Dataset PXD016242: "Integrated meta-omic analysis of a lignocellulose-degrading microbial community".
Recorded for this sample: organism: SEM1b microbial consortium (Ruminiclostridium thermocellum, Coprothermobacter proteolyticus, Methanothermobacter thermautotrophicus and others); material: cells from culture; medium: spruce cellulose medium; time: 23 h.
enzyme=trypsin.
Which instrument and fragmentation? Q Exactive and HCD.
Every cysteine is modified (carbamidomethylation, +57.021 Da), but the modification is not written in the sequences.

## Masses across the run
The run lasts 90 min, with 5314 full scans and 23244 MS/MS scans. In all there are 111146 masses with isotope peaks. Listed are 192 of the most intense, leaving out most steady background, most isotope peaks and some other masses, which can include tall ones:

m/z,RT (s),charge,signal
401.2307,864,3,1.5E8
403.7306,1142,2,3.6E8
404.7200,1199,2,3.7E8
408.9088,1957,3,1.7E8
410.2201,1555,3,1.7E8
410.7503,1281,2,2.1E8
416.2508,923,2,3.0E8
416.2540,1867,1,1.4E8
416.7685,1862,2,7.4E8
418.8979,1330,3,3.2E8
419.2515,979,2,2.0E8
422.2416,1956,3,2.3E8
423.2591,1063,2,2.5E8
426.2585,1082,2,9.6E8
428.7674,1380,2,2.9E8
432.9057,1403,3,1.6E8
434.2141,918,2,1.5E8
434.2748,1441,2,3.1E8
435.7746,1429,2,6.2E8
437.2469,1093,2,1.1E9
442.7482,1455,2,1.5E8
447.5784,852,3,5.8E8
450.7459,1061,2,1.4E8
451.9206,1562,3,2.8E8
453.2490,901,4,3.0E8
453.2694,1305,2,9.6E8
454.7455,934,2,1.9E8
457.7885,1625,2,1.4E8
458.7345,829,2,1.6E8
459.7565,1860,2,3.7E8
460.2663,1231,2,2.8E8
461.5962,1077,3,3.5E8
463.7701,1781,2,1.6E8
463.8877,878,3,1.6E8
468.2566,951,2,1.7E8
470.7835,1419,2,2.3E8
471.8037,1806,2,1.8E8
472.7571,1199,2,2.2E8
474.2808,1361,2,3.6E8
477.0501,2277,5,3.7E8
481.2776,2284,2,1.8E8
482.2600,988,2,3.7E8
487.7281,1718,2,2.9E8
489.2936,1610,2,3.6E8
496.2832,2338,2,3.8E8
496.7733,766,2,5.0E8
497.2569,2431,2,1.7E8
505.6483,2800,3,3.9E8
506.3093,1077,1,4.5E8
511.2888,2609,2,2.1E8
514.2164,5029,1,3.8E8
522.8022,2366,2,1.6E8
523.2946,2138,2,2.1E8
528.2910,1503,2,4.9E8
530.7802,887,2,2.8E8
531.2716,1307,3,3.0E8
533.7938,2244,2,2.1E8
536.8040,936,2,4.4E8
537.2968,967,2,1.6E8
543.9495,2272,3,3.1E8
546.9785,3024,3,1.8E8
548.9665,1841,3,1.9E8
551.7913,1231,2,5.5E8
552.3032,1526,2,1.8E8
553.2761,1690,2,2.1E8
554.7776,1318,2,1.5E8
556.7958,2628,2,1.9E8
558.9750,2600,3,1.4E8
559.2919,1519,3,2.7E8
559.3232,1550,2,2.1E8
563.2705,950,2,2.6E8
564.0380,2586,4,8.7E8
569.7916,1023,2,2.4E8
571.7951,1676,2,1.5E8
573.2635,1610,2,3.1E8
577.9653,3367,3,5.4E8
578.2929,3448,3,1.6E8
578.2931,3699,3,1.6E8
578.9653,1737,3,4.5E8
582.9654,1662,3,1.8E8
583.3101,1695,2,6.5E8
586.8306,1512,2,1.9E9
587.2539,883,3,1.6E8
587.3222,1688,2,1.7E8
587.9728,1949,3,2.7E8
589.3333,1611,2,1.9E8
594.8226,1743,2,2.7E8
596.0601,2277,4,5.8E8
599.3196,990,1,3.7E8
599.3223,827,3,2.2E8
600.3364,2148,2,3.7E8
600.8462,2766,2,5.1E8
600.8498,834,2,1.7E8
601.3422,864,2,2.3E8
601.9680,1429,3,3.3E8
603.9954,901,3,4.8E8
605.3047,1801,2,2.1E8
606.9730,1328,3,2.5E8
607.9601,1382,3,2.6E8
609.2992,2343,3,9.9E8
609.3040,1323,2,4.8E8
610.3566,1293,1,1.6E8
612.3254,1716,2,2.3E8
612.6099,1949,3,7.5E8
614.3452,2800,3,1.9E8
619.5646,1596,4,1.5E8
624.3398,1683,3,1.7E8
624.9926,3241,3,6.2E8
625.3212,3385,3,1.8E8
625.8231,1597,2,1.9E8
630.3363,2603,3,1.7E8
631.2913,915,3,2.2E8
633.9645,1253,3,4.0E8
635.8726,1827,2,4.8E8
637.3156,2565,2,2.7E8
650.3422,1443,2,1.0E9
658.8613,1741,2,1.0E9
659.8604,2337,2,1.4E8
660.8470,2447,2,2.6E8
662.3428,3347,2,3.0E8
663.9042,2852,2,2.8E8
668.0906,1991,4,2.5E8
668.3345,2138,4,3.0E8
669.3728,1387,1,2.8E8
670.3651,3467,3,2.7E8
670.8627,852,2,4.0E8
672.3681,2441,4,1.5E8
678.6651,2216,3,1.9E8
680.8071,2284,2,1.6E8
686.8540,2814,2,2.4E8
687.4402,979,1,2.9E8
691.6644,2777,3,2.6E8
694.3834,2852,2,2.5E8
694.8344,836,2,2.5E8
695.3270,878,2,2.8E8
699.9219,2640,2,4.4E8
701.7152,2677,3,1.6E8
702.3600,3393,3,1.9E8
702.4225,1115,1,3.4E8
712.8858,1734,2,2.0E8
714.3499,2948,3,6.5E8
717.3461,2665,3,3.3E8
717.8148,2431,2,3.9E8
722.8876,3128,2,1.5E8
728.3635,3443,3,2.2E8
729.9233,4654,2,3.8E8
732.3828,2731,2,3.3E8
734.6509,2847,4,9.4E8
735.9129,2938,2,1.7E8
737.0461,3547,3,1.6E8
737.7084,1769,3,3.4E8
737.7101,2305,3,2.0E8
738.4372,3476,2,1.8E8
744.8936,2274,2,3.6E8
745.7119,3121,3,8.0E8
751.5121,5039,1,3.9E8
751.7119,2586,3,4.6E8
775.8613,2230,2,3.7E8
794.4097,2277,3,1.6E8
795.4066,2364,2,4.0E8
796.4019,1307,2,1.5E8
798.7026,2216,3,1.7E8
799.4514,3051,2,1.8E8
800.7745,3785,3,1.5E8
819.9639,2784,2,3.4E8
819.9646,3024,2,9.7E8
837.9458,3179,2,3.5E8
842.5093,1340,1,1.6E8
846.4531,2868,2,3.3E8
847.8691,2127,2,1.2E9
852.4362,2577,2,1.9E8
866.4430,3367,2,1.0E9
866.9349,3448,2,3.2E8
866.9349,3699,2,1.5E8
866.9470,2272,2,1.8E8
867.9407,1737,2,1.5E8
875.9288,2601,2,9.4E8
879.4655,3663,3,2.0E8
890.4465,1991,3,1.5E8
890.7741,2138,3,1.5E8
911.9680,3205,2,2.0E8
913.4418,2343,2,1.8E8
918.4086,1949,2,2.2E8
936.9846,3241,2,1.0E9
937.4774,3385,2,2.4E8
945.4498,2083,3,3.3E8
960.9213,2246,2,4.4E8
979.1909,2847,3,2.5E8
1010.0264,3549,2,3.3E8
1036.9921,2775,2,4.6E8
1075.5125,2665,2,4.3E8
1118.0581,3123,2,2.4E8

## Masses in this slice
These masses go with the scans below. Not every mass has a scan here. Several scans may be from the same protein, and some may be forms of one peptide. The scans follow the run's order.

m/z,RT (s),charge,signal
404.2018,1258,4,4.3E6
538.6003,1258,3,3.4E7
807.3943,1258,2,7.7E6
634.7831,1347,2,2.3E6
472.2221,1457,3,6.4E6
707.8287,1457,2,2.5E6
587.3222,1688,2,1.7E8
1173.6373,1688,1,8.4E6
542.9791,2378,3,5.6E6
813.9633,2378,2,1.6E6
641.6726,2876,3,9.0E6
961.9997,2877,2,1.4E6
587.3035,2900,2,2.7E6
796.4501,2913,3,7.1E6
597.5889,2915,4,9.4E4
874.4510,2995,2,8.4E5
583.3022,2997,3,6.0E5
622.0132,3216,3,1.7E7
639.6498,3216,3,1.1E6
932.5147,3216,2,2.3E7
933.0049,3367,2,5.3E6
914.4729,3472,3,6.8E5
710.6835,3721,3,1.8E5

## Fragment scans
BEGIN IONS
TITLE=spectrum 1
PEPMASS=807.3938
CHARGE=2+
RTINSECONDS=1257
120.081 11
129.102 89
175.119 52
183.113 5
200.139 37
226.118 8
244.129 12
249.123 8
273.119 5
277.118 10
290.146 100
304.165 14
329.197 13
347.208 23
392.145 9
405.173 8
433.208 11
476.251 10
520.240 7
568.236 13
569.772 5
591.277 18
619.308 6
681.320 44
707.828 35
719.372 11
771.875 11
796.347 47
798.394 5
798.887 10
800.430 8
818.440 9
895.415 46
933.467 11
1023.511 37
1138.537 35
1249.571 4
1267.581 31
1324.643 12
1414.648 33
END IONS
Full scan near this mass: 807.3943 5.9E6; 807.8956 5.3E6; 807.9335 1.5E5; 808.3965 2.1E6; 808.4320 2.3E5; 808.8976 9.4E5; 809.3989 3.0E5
First choice: AKFEDKVDLYDDR (99%)
Peak assignments:
m/z 290.146: y2+
m/z 175.119: y1+
m/z 796.347: y6+
m/z 895.415: y7+
m/z 681.320: y5+
m/z 200.139: b2+
m/z 1023.511: y8+
m/z 1138.537: y9+
m/z 707.828: y11++
m/z 1414.648: y11+
m/z 1267.581: y10+
m/z 347.208: b3+
m/z 591.277: b5+
m/z 329.197: b3-H2O+
m/z 568.236: y4+
m/z 1324.643: b11+
m/z 244.129: int. DK
m/z 771.875: y12++
m/z 120.081: immonium F
m/z 933.467: b8+
m/z 719.372: b6+
m/z 798.887: precursor-NH3++
m/z 476.251: b4+
m/z 277.118: int. FE
m/z 818.440: b7+
m/z 392.145: int. FED
m/z 405.173: y3+
m/z 800.430: b7-H2O+
m/z 249.123: int. FE-CO
m/z 520.240: int. KFED
m/z 798.394: precursor-H2O++
m/z 569.772: y9++
m/z 183.113: b2-NH3+
m/z 273.119: y2-NH3+
m/z 1249.571: y10-H2O+

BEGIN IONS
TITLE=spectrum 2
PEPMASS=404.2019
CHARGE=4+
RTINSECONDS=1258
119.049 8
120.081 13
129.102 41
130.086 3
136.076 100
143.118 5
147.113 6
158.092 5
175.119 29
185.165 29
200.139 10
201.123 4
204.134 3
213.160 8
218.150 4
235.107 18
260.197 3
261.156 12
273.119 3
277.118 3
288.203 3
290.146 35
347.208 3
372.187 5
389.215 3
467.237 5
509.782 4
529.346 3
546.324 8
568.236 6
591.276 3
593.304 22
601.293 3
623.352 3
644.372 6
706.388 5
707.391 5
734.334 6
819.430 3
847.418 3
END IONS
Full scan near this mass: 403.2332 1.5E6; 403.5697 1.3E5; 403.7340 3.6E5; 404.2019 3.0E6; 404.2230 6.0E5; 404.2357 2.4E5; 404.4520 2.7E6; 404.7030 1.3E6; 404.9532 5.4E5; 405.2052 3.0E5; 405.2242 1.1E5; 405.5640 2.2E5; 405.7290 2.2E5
The same neutral mass as scan 1, in a different charge state and at about the same time. The peaks in common include that scan's b2+, b3+, b5+, y1+, y2+ and y4+.
First choice: AKFEDKVDLYDDR (99%)
Peak assignments:
m/z 136.076: immonium Y
m/z 290.146: y2+
m/z 175.119: y1+
m/z 120.081: immonium F
m/z 200.139: b2+
m/z 568.236: y4+
m/z 158.092: y1-NH3+
m/z 467.237: b8++
m/z 591.276: b5+
m/z 273.119: y2-NH3+
m/z 277.118: int. FE
m/z 347.208: b3+

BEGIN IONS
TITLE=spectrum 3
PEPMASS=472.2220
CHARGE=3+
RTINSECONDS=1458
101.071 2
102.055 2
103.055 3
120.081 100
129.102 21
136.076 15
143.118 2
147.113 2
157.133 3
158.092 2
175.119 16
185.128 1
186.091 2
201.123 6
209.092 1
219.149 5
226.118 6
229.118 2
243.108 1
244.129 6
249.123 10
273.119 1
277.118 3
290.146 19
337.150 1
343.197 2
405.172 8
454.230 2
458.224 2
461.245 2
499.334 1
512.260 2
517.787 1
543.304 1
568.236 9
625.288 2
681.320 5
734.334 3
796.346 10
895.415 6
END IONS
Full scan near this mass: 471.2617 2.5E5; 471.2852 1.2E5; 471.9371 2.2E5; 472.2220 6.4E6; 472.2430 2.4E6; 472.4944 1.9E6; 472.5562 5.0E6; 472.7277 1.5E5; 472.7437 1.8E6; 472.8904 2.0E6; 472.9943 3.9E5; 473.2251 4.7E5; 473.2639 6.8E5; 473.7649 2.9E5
Relative to scan 1, this peptide measures about 199.13 Da lighter. The peaks in common include scan 1's y1+, y2+, y3+, y4+, y5+, y6+ and y7+. Moved by the same mass: scan 1's b4+ to 277.118 (b2+ here), b8+ to 734.334 (b6+ here).
First choice: FEDKVDLYDDR (99%)
Peak assignments:
m/z 120.081: immonium F
m/z 290.146: y2+
m/z 175.119: y1+
m/z 136.076: immonium Y
m/z 796.346: y6+
m/z 249.123: a2+
m/z 568.236: y4+
m/z 405.172: y3+
m/z 895.415: y7+
m/z 201.123: int. DL-CO
m/z 244.129: int. DK
m/z 681.320: y5+
m/z 277.118: b2+
m/z 734.334: b6+
m/z 625.288: y10-H2O++
m/z 102.055: immonium E
m/z 158.092: y1-NH3+
m/z 343.197: int. DKV
m/z 458.224: int. DKVD
m/z 229.118: int. DL
m/z 512.260: y8++
m/z 273.119: y2-NH3+

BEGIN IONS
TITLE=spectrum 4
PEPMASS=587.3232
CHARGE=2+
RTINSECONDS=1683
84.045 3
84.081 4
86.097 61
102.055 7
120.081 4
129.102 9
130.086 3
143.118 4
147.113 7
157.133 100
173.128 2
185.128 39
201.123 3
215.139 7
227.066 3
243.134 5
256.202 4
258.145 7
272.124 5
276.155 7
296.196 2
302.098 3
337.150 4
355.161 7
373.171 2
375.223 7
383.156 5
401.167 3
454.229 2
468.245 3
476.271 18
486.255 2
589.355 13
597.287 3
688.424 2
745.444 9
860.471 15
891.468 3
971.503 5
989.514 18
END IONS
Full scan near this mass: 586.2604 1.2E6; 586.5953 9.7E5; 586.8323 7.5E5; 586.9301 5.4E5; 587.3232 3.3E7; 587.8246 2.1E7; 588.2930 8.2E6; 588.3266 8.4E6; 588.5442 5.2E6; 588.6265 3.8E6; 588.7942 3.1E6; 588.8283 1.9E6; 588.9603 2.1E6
First choice: ALEDGVITVEK (99%)
Peak assignments:
m/z 157.133: a2+
m/z 86.097: immonium L/I
m/z 185.128: b2+
m/z 989.514: y9+
m/z 476.271: y4+
m/z 860.471: y8+
m/z 589.355: y5+
m/z 745.444: y7+
m/z 129.102: y1-H2O+
m/z 215.139: int. IT
m/z 276.155: y2+
m/z 102.055: immonium E
m/z 375.223: y3+
m/z 147.113: y1+
m/z 258.145: y2-H2O+
m/z 272.124: int. DGV
m/z 971.503: y9-H2O+
m/z 243.134: int. LE
m/z 84.081: immonium K-NH3
m/z 130.086: y1-NH3+
m/z 401.167: int. EDGV
m/z 302.098: int. EDG
m/z 84.045: immonium E-H2O
m/z 201.123: int. TV
m/z 173.128: int. TV-CO
m/z 688.424: y6+
m/z 486.255: y9-H2O++

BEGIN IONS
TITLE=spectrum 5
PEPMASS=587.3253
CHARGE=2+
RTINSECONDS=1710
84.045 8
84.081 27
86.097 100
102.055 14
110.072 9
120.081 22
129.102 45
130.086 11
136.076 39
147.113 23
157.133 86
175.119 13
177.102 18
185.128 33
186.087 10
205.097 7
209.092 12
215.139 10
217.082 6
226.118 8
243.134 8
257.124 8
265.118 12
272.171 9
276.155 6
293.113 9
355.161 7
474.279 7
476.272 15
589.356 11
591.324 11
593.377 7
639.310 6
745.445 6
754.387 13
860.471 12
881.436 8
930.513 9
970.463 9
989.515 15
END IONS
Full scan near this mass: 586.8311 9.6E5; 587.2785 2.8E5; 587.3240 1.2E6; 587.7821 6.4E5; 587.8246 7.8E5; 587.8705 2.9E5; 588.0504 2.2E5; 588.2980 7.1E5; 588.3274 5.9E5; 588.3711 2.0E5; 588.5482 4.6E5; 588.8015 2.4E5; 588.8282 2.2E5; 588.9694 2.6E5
Same precursor as scan 4 and at about the same time. The peaks in common include scan 4's b2+, y1+, y2+, y4+, y5+, y7+, y8+ and y9+.
First choice: ALEDGVITVEK (99%)
Peak assignments:
m/z 86.097: immonium L/I
m/z 157.133: a2+
m/z 129.102: y1-H2O+
m/z 185.128: b2+
m/z 84.081: immonium K-NH3
m/z 147.113: y1+
m/z 989.515: y9+
m/z 476.272: y4+
m/z 102.055: immonium E
m/z 860.471: y8+
m/z 130.086: y1-NH3+
m/z 589.356: y5+
m/z 215.139: int. IT
m/z 84.045: immonium E-H2O
m/z 243.134: int. LE
m/z 276.155: y2+
m/z 745.445: y7+

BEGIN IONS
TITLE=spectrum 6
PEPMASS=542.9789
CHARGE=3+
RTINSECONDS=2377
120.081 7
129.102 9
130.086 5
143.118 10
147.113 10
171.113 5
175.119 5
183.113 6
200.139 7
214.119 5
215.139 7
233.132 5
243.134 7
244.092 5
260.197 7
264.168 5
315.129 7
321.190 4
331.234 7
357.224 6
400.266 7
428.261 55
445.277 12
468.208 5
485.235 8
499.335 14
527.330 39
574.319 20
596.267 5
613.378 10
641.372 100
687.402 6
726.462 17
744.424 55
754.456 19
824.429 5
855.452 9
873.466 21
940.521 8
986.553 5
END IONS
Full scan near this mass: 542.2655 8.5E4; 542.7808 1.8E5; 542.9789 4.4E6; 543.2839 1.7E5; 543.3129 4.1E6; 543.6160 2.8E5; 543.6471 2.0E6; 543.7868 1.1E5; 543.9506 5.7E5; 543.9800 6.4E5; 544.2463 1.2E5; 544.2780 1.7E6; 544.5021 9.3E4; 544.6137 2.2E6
First choice: RTVAVNLEGIENALK (99%)
Peak assignments:
m/z 641.372: b6+
m/z 428.261: b4+
m/z 744.424: y7+
m/z 527.330: b5+
m/z 873.466: y8+
m/z 574.319: y5+
m/z 754.456: b7+
m/z 726.462: a7+
m/z 499.335: a5+
m/z 445.277: y4+
m/z 613.378: a6+
m/z 147.113: y1+
m/z 143.118: int. VA-CO
m/z 855.452: y8-H2O+
m/z 129.102: y1-H2O+
m/z 940.521: b9+
m/z 215.139: int. LE-CO
m/z 243.134: int. LE
m/z 315.129: int. ENA
m/z 260.197: y2+
m/z 331.234: y3+
m/z 400.266: a4+
m/z 357.224: b3+
m/z 687.402: y6+
m/z 986.553: y9+
m/z 264.168: b5++
m/z 171.113: int. VA
m/z 130.086: y1-NH3+
m/z 214.119: int. VN
m/z 244.092: int. EN
m/z 321.190: b6++

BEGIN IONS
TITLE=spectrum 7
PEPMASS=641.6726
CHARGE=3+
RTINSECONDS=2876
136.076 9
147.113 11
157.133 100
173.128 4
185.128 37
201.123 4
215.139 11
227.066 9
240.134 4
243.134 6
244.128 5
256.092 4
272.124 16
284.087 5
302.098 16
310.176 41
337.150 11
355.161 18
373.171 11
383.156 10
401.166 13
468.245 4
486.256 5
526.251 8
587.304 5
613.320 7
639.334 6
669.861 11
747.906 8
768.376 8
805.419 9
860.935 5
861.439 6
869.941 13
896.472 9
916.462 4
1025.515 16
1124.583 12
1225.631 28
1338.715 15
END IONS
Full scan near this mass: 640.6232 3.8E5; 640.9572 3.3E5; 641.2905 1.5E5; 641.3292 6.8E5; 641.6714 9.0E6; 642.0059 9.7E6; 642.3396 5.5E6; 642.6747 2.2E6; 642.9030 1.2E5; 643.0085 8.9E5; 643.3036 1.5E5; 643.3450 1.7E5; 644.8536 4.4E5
Relative to scan 5, this peptide measures about 749.36 Da heavier. Recurring here: scan 5's b2+ and y1+. Moved by the same mass: that scan's y2+ to 1025.515 (y8+ here), y4+ to 1225.631 (y10+ here), y5+ to 1338.715 (y11+ here).
First choice: ALEDGVITVEKELTDYK (99%)
Peak assignments:
m/z 157.133: a2+
m/z 310.176: y2+
m/z 185.128: b2+
m/z 1225.631: y10+
m/z 272.124: int. DGV
m/z 302.098: int. EDG
m/z 1025.515: y8+
m/z 1338.715: y11+
m/z 401.166: int. EDGV
m/z 869.941: y15++
m/z 1124.583: y9+
m/z 215.139: int. IT
m/z 147.113: y1+
m/z 669.861: y11++
m/z 896.472: y7+
m/z 805.419: y14++
m/z 136.076: immonium Y
m/z 768.376: y6+
m/z 526.251: y4+
m/z 747.906: y13++
m/z 613.320: y10++
m/z 243.134: int. LE
m/z 639.334: y5+
m/z 861.439: y15-H2O++ M+1
m/z 486.256: int. VEKE
m/z 860.935: y15-H2O++
m/z 284.087: int. EDG-H2O
m/z 173.128: int. TV-CO
m/z 201.123: int. TV

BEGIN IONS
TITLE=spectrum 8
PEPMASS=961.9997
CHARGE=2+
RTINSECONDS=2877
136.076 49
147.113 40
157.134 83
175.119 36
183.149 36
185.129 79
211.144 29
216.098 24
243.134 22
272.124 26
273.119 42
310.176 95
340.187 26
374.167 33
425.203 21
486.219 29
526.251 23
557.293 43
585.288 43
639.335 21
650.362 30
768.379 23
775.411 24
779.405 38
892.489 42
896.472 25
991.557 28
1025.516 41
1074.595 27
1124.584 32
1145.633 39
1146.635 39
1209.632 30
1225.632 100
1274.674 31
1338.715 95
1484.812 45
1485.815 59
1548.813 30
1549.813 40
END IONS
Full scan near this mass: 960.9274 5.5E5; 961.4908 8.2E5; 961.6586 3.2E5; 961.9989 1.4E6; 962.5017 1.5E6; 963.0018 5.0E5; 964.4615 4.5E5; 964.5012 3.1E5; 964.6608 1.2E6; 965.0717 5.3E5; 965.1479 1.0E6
The same neutral mass as scan 7, in a different charge state and at about the same time. Shared peaks include scan 7's y4+, y5+, y6+, y7+, y8+, y9+, y10+ and y11+.
First choice: ALEDGVITVEKELTDYK (99%)
Peak assignments:
m/z 1225.632: y10+
m/z 1338.715: y11+
m/z 310.176: y2+
m/z 157.134: a2+
m/z 185.129: b2+
m/z 136.076: immonium Y
m/z 585.288: b6+
m/z 557.293: a6+
m/z 1025.516: y8+
m/z 147.113: y1+
m/z 1124.584: y9+
m/z 486.219: b5+
m/z 272.124: int. DGV
m/z 896.472: y7+
m/z 526.251: y4+
m/z 768.379: y6+
m/z 243.134: int. LE
m/z 425.203: y3+
m/z 639.335: y5+
Apparently also in the isolation window: TGNTPLEAM[Oxidation]VIEYAQLR, charge 2, m/z 961.49; its peaks: y1+ 175.119, b3+ 273.119, b4+ 374.167, y5+ 650.362, y6+ 779.405, y7+ 892.489, y8+ 991.557, y10+ 1209.632, y13+ 1548.813

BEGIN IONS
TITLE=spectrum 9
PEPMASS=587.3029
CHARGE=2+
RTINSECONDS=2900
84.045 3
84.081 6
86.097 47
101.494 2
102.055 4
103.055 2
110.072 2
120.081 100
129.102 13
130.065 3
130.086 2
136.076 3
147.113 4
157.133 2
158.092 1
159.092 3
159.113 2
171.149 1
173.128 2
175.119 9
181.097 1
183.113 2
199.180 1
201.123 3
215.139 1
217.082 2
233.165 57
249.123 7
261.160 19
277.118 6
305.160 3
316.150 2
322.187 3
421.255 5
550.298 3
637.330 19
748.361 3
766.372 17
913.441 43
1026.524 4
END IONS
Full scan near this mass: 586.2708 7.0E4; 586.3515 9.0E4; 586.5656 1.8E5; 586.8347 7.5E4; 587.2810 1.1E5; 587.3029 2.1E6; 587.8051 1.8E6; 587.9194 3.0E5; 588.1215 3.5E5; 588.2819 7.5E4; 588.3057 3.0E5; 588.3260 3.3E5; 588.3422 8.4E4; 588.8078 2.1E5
First choice: FLFESEVFR (99%)
Peak assignments:
m/z 120.081: immonium F
m/z 233.165: a2+
m/z 86.097: immonium L/I
m/z 913.441: y7+
m/z 261.160: b2+
m/z 637.330: y5+
m/z 766.372: y6+
m/z 175.119: y1+
m/z 249.123: int. FE-CO
m/z 277.118: int. FE
m/z 421.255: y3+
m/z 1026.524: y8+
m/z 102.055: immonium E
m/z 84.045: immonium E-H2O
m/z 305.160: y2-NH3+
m/z 550.298: y4+
m/z 322.187: y2+
m/z 748.361: y6-H2O+
m/z 217.082: int. ES
m/z 316.150: int. SEV
m/z 158.092: y1-NH3+

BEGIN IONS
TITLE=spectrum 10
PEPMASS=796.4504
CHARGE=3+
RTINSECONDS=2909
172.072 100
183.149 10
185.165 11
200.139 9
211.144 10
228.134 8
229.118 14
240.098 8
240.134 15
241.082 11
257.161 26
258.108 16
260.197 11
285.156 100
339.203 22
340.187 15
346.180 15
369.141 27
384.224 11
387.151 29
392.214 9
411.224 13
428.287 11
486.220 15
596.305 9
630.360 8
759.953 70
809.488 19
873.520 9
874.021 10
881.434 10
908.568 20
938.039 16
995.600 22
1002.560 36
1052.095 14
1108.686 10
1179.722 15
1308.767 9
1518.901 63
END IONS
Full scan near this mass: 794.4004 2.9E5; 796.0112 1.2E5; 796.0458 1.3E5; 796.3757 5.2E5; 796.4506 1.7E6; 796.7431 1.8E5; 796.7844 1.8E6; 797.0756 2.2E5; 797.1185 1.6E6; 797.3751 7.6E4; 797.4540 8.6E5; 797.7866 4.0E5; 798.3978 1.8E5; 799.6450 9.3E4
First choice: GNLVEEQVPLEALSPLRNPAIK (99%)
Peak assignments:
m/z 172.072: b2+
m/z 285.156: b3+
m/z 759.953: y14++
m/z 1518.901: y14+
m/z 1002.560: y18++
m/z 387.151: int. EEQ
m/z 369.141: int. EEQ-H2O
m/z 257.161: a3+
m/z 995.600: y9+
m/z 908.568: y8+
m/z 809.488: y15++
m/z 938.039: y17++
m/z 258.108: int. EQ
m/z 340.187: int. PLE
m/z 1179.722: y11+
m/z 486.220: int. VEEQ
m/z 229.118: int. VE
m/z 1052.095: y19++
m/z 411.224: int. PLEA
m/z 384.224: b4+
m/z 260.197: y2+
m/z 428.287: y4+
m/z 874.021: y16++ M+1
m/z 183.149: int. PL-CO
m/z 1108.686: y10+
m/z 211.144: int. PL
m/z 200.139: int. NL-CO
m/z 1308.767: y12+
m/z 873.520: y16++
m/z 240.098: int. EQ-H2O
m/z 228.134: int. NL

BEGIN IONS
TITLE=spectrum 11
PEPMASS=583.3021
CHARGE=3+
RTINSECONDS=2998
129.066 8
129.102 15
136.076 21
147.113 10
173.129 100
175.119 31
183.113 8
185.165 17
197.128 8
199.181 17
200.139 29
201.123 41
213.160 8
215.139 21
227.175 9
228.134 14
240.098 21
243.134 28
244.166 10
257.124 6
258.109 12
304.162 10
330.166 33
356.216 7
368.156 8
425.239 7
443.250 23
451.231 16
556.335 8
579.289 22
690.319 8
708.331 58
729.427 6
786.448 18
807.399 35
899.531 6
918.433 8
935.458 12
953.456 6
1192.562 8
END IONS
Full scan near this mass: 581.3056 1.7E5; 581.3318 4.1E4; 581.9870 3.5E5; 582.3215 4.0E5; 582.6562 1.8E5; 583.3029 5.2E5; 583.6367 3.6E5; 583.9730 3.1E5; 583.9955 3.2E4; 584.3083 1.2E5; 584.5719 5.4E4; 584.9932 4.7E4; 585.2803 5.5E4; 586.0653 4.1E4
First choice: SIELIEQQVEQFER (99%)
Peak assignments:
m/z 173.129: a2+
m/z 708.331: y5+
m/z 201.123: b2+
m/z 807.399: y6+
m/z 330.166: b3+
m/z 175.119: y1+
m/z 200.139: int. QV-CO
m/z 243.134: int. IE
m/z 443.250: b4+
m/z 579.289: y4+
m/z 240.098: int. EQ-H2O
m/z 215.139: int. IE-CO
m/z 199.181: int. LI-CO
m/z 451.231: y3+
m/z 228.134: int. QV
m/z 258.109: int. EQ
m/z 935.458: y7+
m/z 304.162: y2+
m/z 227.175: int. LI
m/z 183.113: b2-H2O+
m/z 1192.562: y9+
m/z 556.335: b5+
m/z 690.319: y5-H2O+
m/z 918.433: y7-NH3+
m/z 425.239: b4-H2O+
m/z 356.216: int. IEL
m/z 257.124: int. QQ

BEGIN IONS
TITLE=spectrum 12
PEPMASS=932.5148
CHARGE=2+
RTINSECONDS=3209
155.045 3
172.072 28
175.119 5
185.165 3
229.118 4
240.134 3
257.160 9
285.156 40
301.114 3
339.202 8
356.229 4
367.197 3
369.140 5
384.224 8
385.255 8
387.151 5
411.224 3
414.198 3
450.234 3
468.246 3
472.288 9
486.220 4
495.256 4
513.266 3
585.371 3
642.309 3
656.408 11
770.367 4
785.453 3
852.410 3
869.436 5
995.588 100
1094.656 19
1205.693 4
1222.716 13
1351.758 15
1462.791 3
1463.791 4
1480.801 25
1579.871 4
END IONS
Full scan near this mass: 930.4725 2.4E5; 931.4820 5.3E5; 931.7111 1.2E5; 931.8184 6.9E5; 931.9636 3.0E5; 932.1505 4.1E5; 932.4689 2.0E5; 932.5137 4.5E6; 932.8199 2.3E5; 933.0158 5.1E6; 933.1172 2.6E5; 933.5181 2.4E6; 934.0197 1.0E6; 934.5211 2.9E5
Compared with scan 10, the neutral mass is about 523.31 Da lighter. The peaks in common include scan 10's b2+, b3+ and b4+. Moved by the same mass: that scan's y8+ to 385.255 (y3+ here), y9+ to 472.288 (y4+ here), y10+ to 585.371 (y5+ here), y11+ to 656.408 (y6+ here), y12+ to 785.453 (y7+ here).
First choice: GNLVEEQVPLEALSPLR (99%)
Peak assignments:
m/z 995.588: y9+
m/z 285.156: b3+
m/z 172.072: b2+
m/z 1480.801: y13+
m/z 1094.656: y10+
m/z 1351.758: y12+
m/z 1222.716: y11+
m/z 656.408: y6+
m/z 472.288: y4+
m/z 257.160: a3+
m/z 385.255: y3+
m/z 384.224: b4+
m/z 369.140: int. EEQ-H2O
m/z 175.119: y1+
m/z 387.151: int. EEQ
m/z 869.436: b8+
m/z 1579.871: y14+
m/z 495.256: b5-H2O+
m/z 356.229: a4+
m/z 770.367: b7+
m/z 486.220: int. VEEQ
m/z 1463.791: y13-H2O+ M+1
m/z 1205.693: y11-NH3+
m/z 229.118: int. VE
m/z 785.453: y7+
m/z 852.410: b8-NH3+
m/z 155.045: b2-NH3+
m/z 642.309: b6+
m/z 585.371: y5+
m/z 367.197: b4-NH3+
m/z 513.266: b5+
m/z 411.224: int. PLEA
m/z 1462.791: y13-H2O+

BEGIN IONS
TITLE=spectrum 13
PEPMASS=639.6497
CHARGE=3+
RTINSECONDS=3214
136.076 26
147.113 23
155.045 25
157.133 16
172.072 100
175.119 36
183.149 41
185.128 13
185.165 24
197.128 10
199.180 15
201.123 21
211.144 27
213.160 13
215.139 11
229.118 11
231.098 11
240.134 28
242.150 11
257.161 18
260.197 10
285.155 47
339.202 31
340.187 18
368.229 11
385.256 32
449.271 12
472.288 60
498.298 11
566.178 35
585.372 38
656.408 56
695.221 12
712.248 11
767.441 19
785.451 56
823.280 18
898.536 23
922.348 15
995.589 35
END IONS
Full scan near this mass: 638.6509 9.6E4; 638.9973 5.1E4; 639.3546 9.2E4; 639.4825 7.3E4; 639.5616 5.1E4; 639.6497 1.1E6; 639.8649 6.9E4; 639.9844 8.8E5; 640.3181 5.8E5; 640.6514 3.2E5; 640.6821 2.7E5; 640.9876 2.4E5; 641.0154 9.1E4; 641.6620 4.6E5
Relative to scan 12, this peptide measures about 52.91 Da heavier. The peaks in common include that scan's b3+, y1+, y3+, y4+, y5+, y6+, y7+ and y9+. Shifted by that mass: scan 12's b5+ to 566.178, b6+ to 695.221, b7+ to 823.280, b8+ to 922.348.
First choice: GNLVEEQVPLEALSPLR plus an iron(III) ion in place of three protons (+52.911 Da), site not determined (90%)
Peak assignments:
m/z 172.072: b2+
m/z 472.288: y4+
m/z 785.451: y7+
m/z 656.408: y6+
m/z 285.155: b3+
m/z 183.149: int. PL-CO
m/z 585.372: y5+
m/z 175.119: y1+
m/z 995.589: y9+
m/z 566.178: b5+
m/z 385.256: y3+
m/z 211.144: int. PL
m/z 155.045: b2-NH3+
m/z 185.165: int. LV-CO
m/z 898.536: y8+
m/z 201.123: int. LS
m/z 767.441: y7-H2O+
m/z 823.280: b7+
m/z 340.187: int. PLE
m/z 257.161: a3+
m/z 157.133: int. AL-CO
m/z 922.348: b8+
m/z 185.128: int. AL
m/z 213.160: int. LV
m/z 695.221: b6+
m/z 368.229: y3-NH3+
m/z 498.298: y9++
m/z 197.128: int. VP

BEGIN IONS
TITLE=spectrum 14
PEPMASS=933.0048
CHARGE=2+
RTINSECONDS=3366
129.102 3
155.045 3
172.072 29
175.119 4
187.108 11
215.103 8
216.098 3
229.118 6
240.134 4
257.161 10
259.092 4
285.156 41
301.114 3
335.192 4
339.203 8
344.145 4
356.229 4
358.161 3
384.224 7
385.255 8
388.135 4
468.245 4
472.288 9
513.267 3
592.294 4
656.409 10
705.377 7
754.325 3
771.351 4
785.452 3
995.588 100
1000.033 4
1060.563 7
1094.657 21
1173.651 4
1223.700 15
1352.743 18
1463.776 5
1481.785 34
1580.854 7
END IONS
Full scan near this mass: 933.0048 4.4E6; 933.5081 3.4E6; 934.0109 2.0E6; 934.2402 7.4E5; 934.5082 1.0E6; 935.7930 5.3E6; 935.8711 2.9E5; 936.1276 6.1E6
Relative to scan 12, the neutral mass is about 0.98 Da heavier. Shared peaks include scan 12's b5+, y1+, y3+, y4+, y6+, y7+, y9+ and y10+. Moved by the same mass: that scan's b7+ to 771.351, y11+ to 1223.700, y12+ to 1352.743, y13+ to 1481.785, y14+ to 1580.854.
First choice: GNLVEEQ[Deamidated]VPLEALSPLR (99%)
Peak assignments:
m/z 995.588: y9+
m/z 285.156: b3+
m/z 1481.785: y13+
m/z 172.072: b2+
m/z 1094.657: y10+
m/z 1352.743: y12+
m/z 1223.700: y11+
m/z 656.409: y6+
m/z 257.161: a3+
m/z 472.288: y4+
m/z 385.255: y3+
m/z 384.224: b4+
m/z 1580.854: y14+
m/z 229.118: int. VE
m/z 1463.776: y13-H2O+
m/z 175.119: y1+
m/z 771.351: b7+
m/z 356.229: a4+
m/z 259.092: int. EE
m/z 388.135: int. EEQ[Deamidated]
m/z 155.045: b2-NH3+
m/z 513.267: b5+
m/z 754.325: b7-NH3+
m/z 785.452: y7+
m/z 358.161: int. VEE

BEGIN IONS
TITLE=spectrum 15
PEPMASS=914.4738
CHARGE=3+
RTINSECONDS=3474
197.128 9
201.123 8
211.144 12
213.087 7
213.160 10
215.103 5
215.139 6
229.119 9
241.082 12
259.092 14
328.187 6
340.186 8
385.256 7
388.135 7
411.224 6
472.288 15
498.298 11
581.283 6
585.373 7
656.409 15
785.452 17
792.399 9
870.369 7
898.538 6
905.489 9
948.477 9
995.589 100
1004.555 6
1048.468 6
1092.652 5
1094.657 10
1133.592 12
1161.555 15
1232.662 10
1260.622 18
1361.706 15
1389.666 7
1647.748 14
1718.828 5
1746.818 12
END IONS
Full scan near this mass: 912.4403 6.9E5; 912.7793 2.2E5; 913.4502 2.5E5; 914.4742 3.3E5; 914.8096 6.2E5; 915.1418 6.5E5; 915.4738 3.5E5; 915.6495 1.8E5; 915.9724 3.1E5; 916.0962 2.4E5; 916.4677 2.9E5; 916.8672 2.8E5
Against scan 14, the neutral mass is about 876.40 Da heavier. The peaks in common include that scan's y3+, y4+, y6+, y7+, y9+ and y10+. Moved by the same mass: that scan's b2+ to 1048.468 (b9+ here), b3+ to 1161.555 (b10+ here), b4+ to 1260.622 (b11+ here), b5+ to 1389.666 (b12+ here), b7+ to 1647.748 (b14+ here).
First choice: VDLYDDRGNLVEEQ[Deamidated]VPLEALSPLR (95%)
Peak assignments:
m/z 995.589: y9+
m/z 1260.622: b11+
m/z 785.452: y7+
m/z 656.409: y6+
m/z 1161.555: b10+
m/z 472.288: y4+
m/z 259.092: int. EE
m/z 1647.748: b14+
m/z 211.144: int. PL
m/z 1746.818: b15+
m/z 241.082: int. EE-H2O
m/z 498.298: y9++
m/z 213.160: int. LV
m/z 1094.657: y10+
m/z 229.119: int. DL
m/z 197.128: int. VP
m/z 340.186: int. PLE
m/z 201.123: int. LS
m/z 1389.666: b12+
m/z 585.373: y5+
m/z 388.135: int. EEQ[Deamidated]
m/z 385.256: y3+
m/z 898.538: y8+
m/z 411.224: int. PLEA
m/z 1048.468: b9+
m/z 328.187: b3+
m/z 581.283: b10++
m/z 1718.828: a15+
m/z 215.103: b2+

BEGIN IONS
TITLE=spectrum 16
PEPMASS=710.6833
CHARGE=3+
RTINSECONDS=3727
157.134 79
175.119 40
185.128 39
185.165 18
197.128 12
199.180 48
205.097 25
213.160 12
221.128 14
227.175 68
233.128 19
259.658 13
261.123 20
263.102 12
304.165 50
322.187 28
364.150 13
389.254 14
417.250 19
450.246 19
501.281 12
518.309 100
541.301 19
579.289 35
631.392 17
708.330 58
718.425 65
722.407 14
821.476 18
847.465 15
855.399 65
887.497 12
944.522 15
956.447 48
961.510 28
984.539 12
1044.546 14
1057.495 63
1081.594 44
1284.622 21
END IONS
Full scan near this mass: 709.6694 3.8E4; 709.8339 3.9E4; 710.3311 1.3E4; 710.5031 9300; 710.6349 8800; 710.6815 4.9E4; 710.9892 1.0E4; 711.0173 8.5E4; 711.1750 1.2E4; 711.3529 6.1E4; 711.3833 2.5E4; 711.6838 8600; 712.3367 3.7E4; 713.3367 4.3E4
First choice: AIFDTLM[Oxidation]DVM[Oxidation]NESLPVFR (90%)
Peak assignments:
m/z 518.309: y4+
m/z 157.134: a2+
m/z 718.425: y6+
m/z 175.119: y1+
m/z 185.128: b2+
m/z 322.187: y2+
m/z 961.510: y8+
m/z 631.392: y5+
m/z 847.465: y7+
m/z 1044.546: y9-CH4SO+
m/z 364.150: int. FDT
m/z 259.658: y4++
m/z 501.281: y4-NH3+

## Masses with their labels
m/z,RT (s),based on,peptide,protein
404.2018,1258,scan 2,AKFEDKVDLYDDR,mcrB
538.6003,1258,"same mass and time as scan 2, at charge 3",AKFEDKVDLYDDR,mcrB
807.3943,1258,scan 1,AKFEDKVDLYDDR,mcrB
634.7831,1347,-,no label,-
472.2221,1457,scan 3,FEDKVDLYDDR,mcrB
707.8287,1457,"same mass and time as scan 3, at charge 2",FEDKVDLYDDR,mcrB
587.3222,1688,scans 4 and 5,ALEDGVITVEK,a variant or close relative of mcrB
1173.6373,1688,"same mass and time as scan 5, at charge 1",ALEDGVITVEK,a variant or close relative of mcrB
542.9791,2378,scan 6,RTVAVNLEGIENALK,mcrB
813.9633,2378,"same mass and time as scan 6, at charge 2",RTVAVNLEGIENALK,mcrB
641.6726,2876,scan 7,ALEDGVITVEKELTDYK,a variant or close relative of mcrB
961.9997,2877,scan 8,ALEDGVITVEKELTDYK,a variant or close relative of mcrB
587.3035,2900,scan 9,FLFESEVFR,Oligoendopeptidase F (B5Y7L4)
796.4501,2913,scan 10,GNLVEEQVPLEALSPLRNPAIK,mcrB
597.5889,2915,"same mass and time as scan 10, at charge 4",GNLVEEQVPLEALSPLRNPAIK,mcrB
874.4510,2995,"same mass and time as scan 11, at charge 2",SIELIEQQVEQFER,Oligoendopeptidase F (B5Y7L4)
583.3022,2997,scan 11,SIELIEQQVEQFER,Oligoendopeptidase F (B5Y7L4)
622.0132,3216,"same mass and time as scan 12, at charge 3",GNLVEEQVPLEALSPLR,mcrB
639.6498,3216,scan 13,"GNLVEEQVPLEALSPLR plus an iron(III) ion in place of three protons (+52.911 Da), site not determined",mcrB
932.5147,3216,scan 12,GNLVEEQVPLEALSPLR,mcrB
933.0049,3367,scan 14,GNLVEEQ[Deamidated]VPLEALSPLR,mcrB
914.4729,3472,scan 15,VDLYDDRGNLVEEQ[Deamidated]VPLEALSPLR,mcrB
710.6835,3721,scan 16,AIFDTLM[Oxidation]DVM[Oxidation]NESLPVFR,Oligoendopeptidase F (B5Y7L4)

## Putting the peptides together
- Scans 1, 2, 3, 4, 5, 6, 7, 8, 10, 12, 13, 14 and 15: 8 peptides of Methyl-coenzyme M reductase I subunit beta (mcrB, O27236, Methanothermobacter thermautotrophicus) or of its close relatives.
- Scans 9, 11 and 16: 3 peptides of Oligoendopeptidase F (COPRO5265_0395, B5Y7L4, Coprothermobacter proteolyticus). These scans cover residues 257-274, 452-460 and 573-586 of its 590 residues.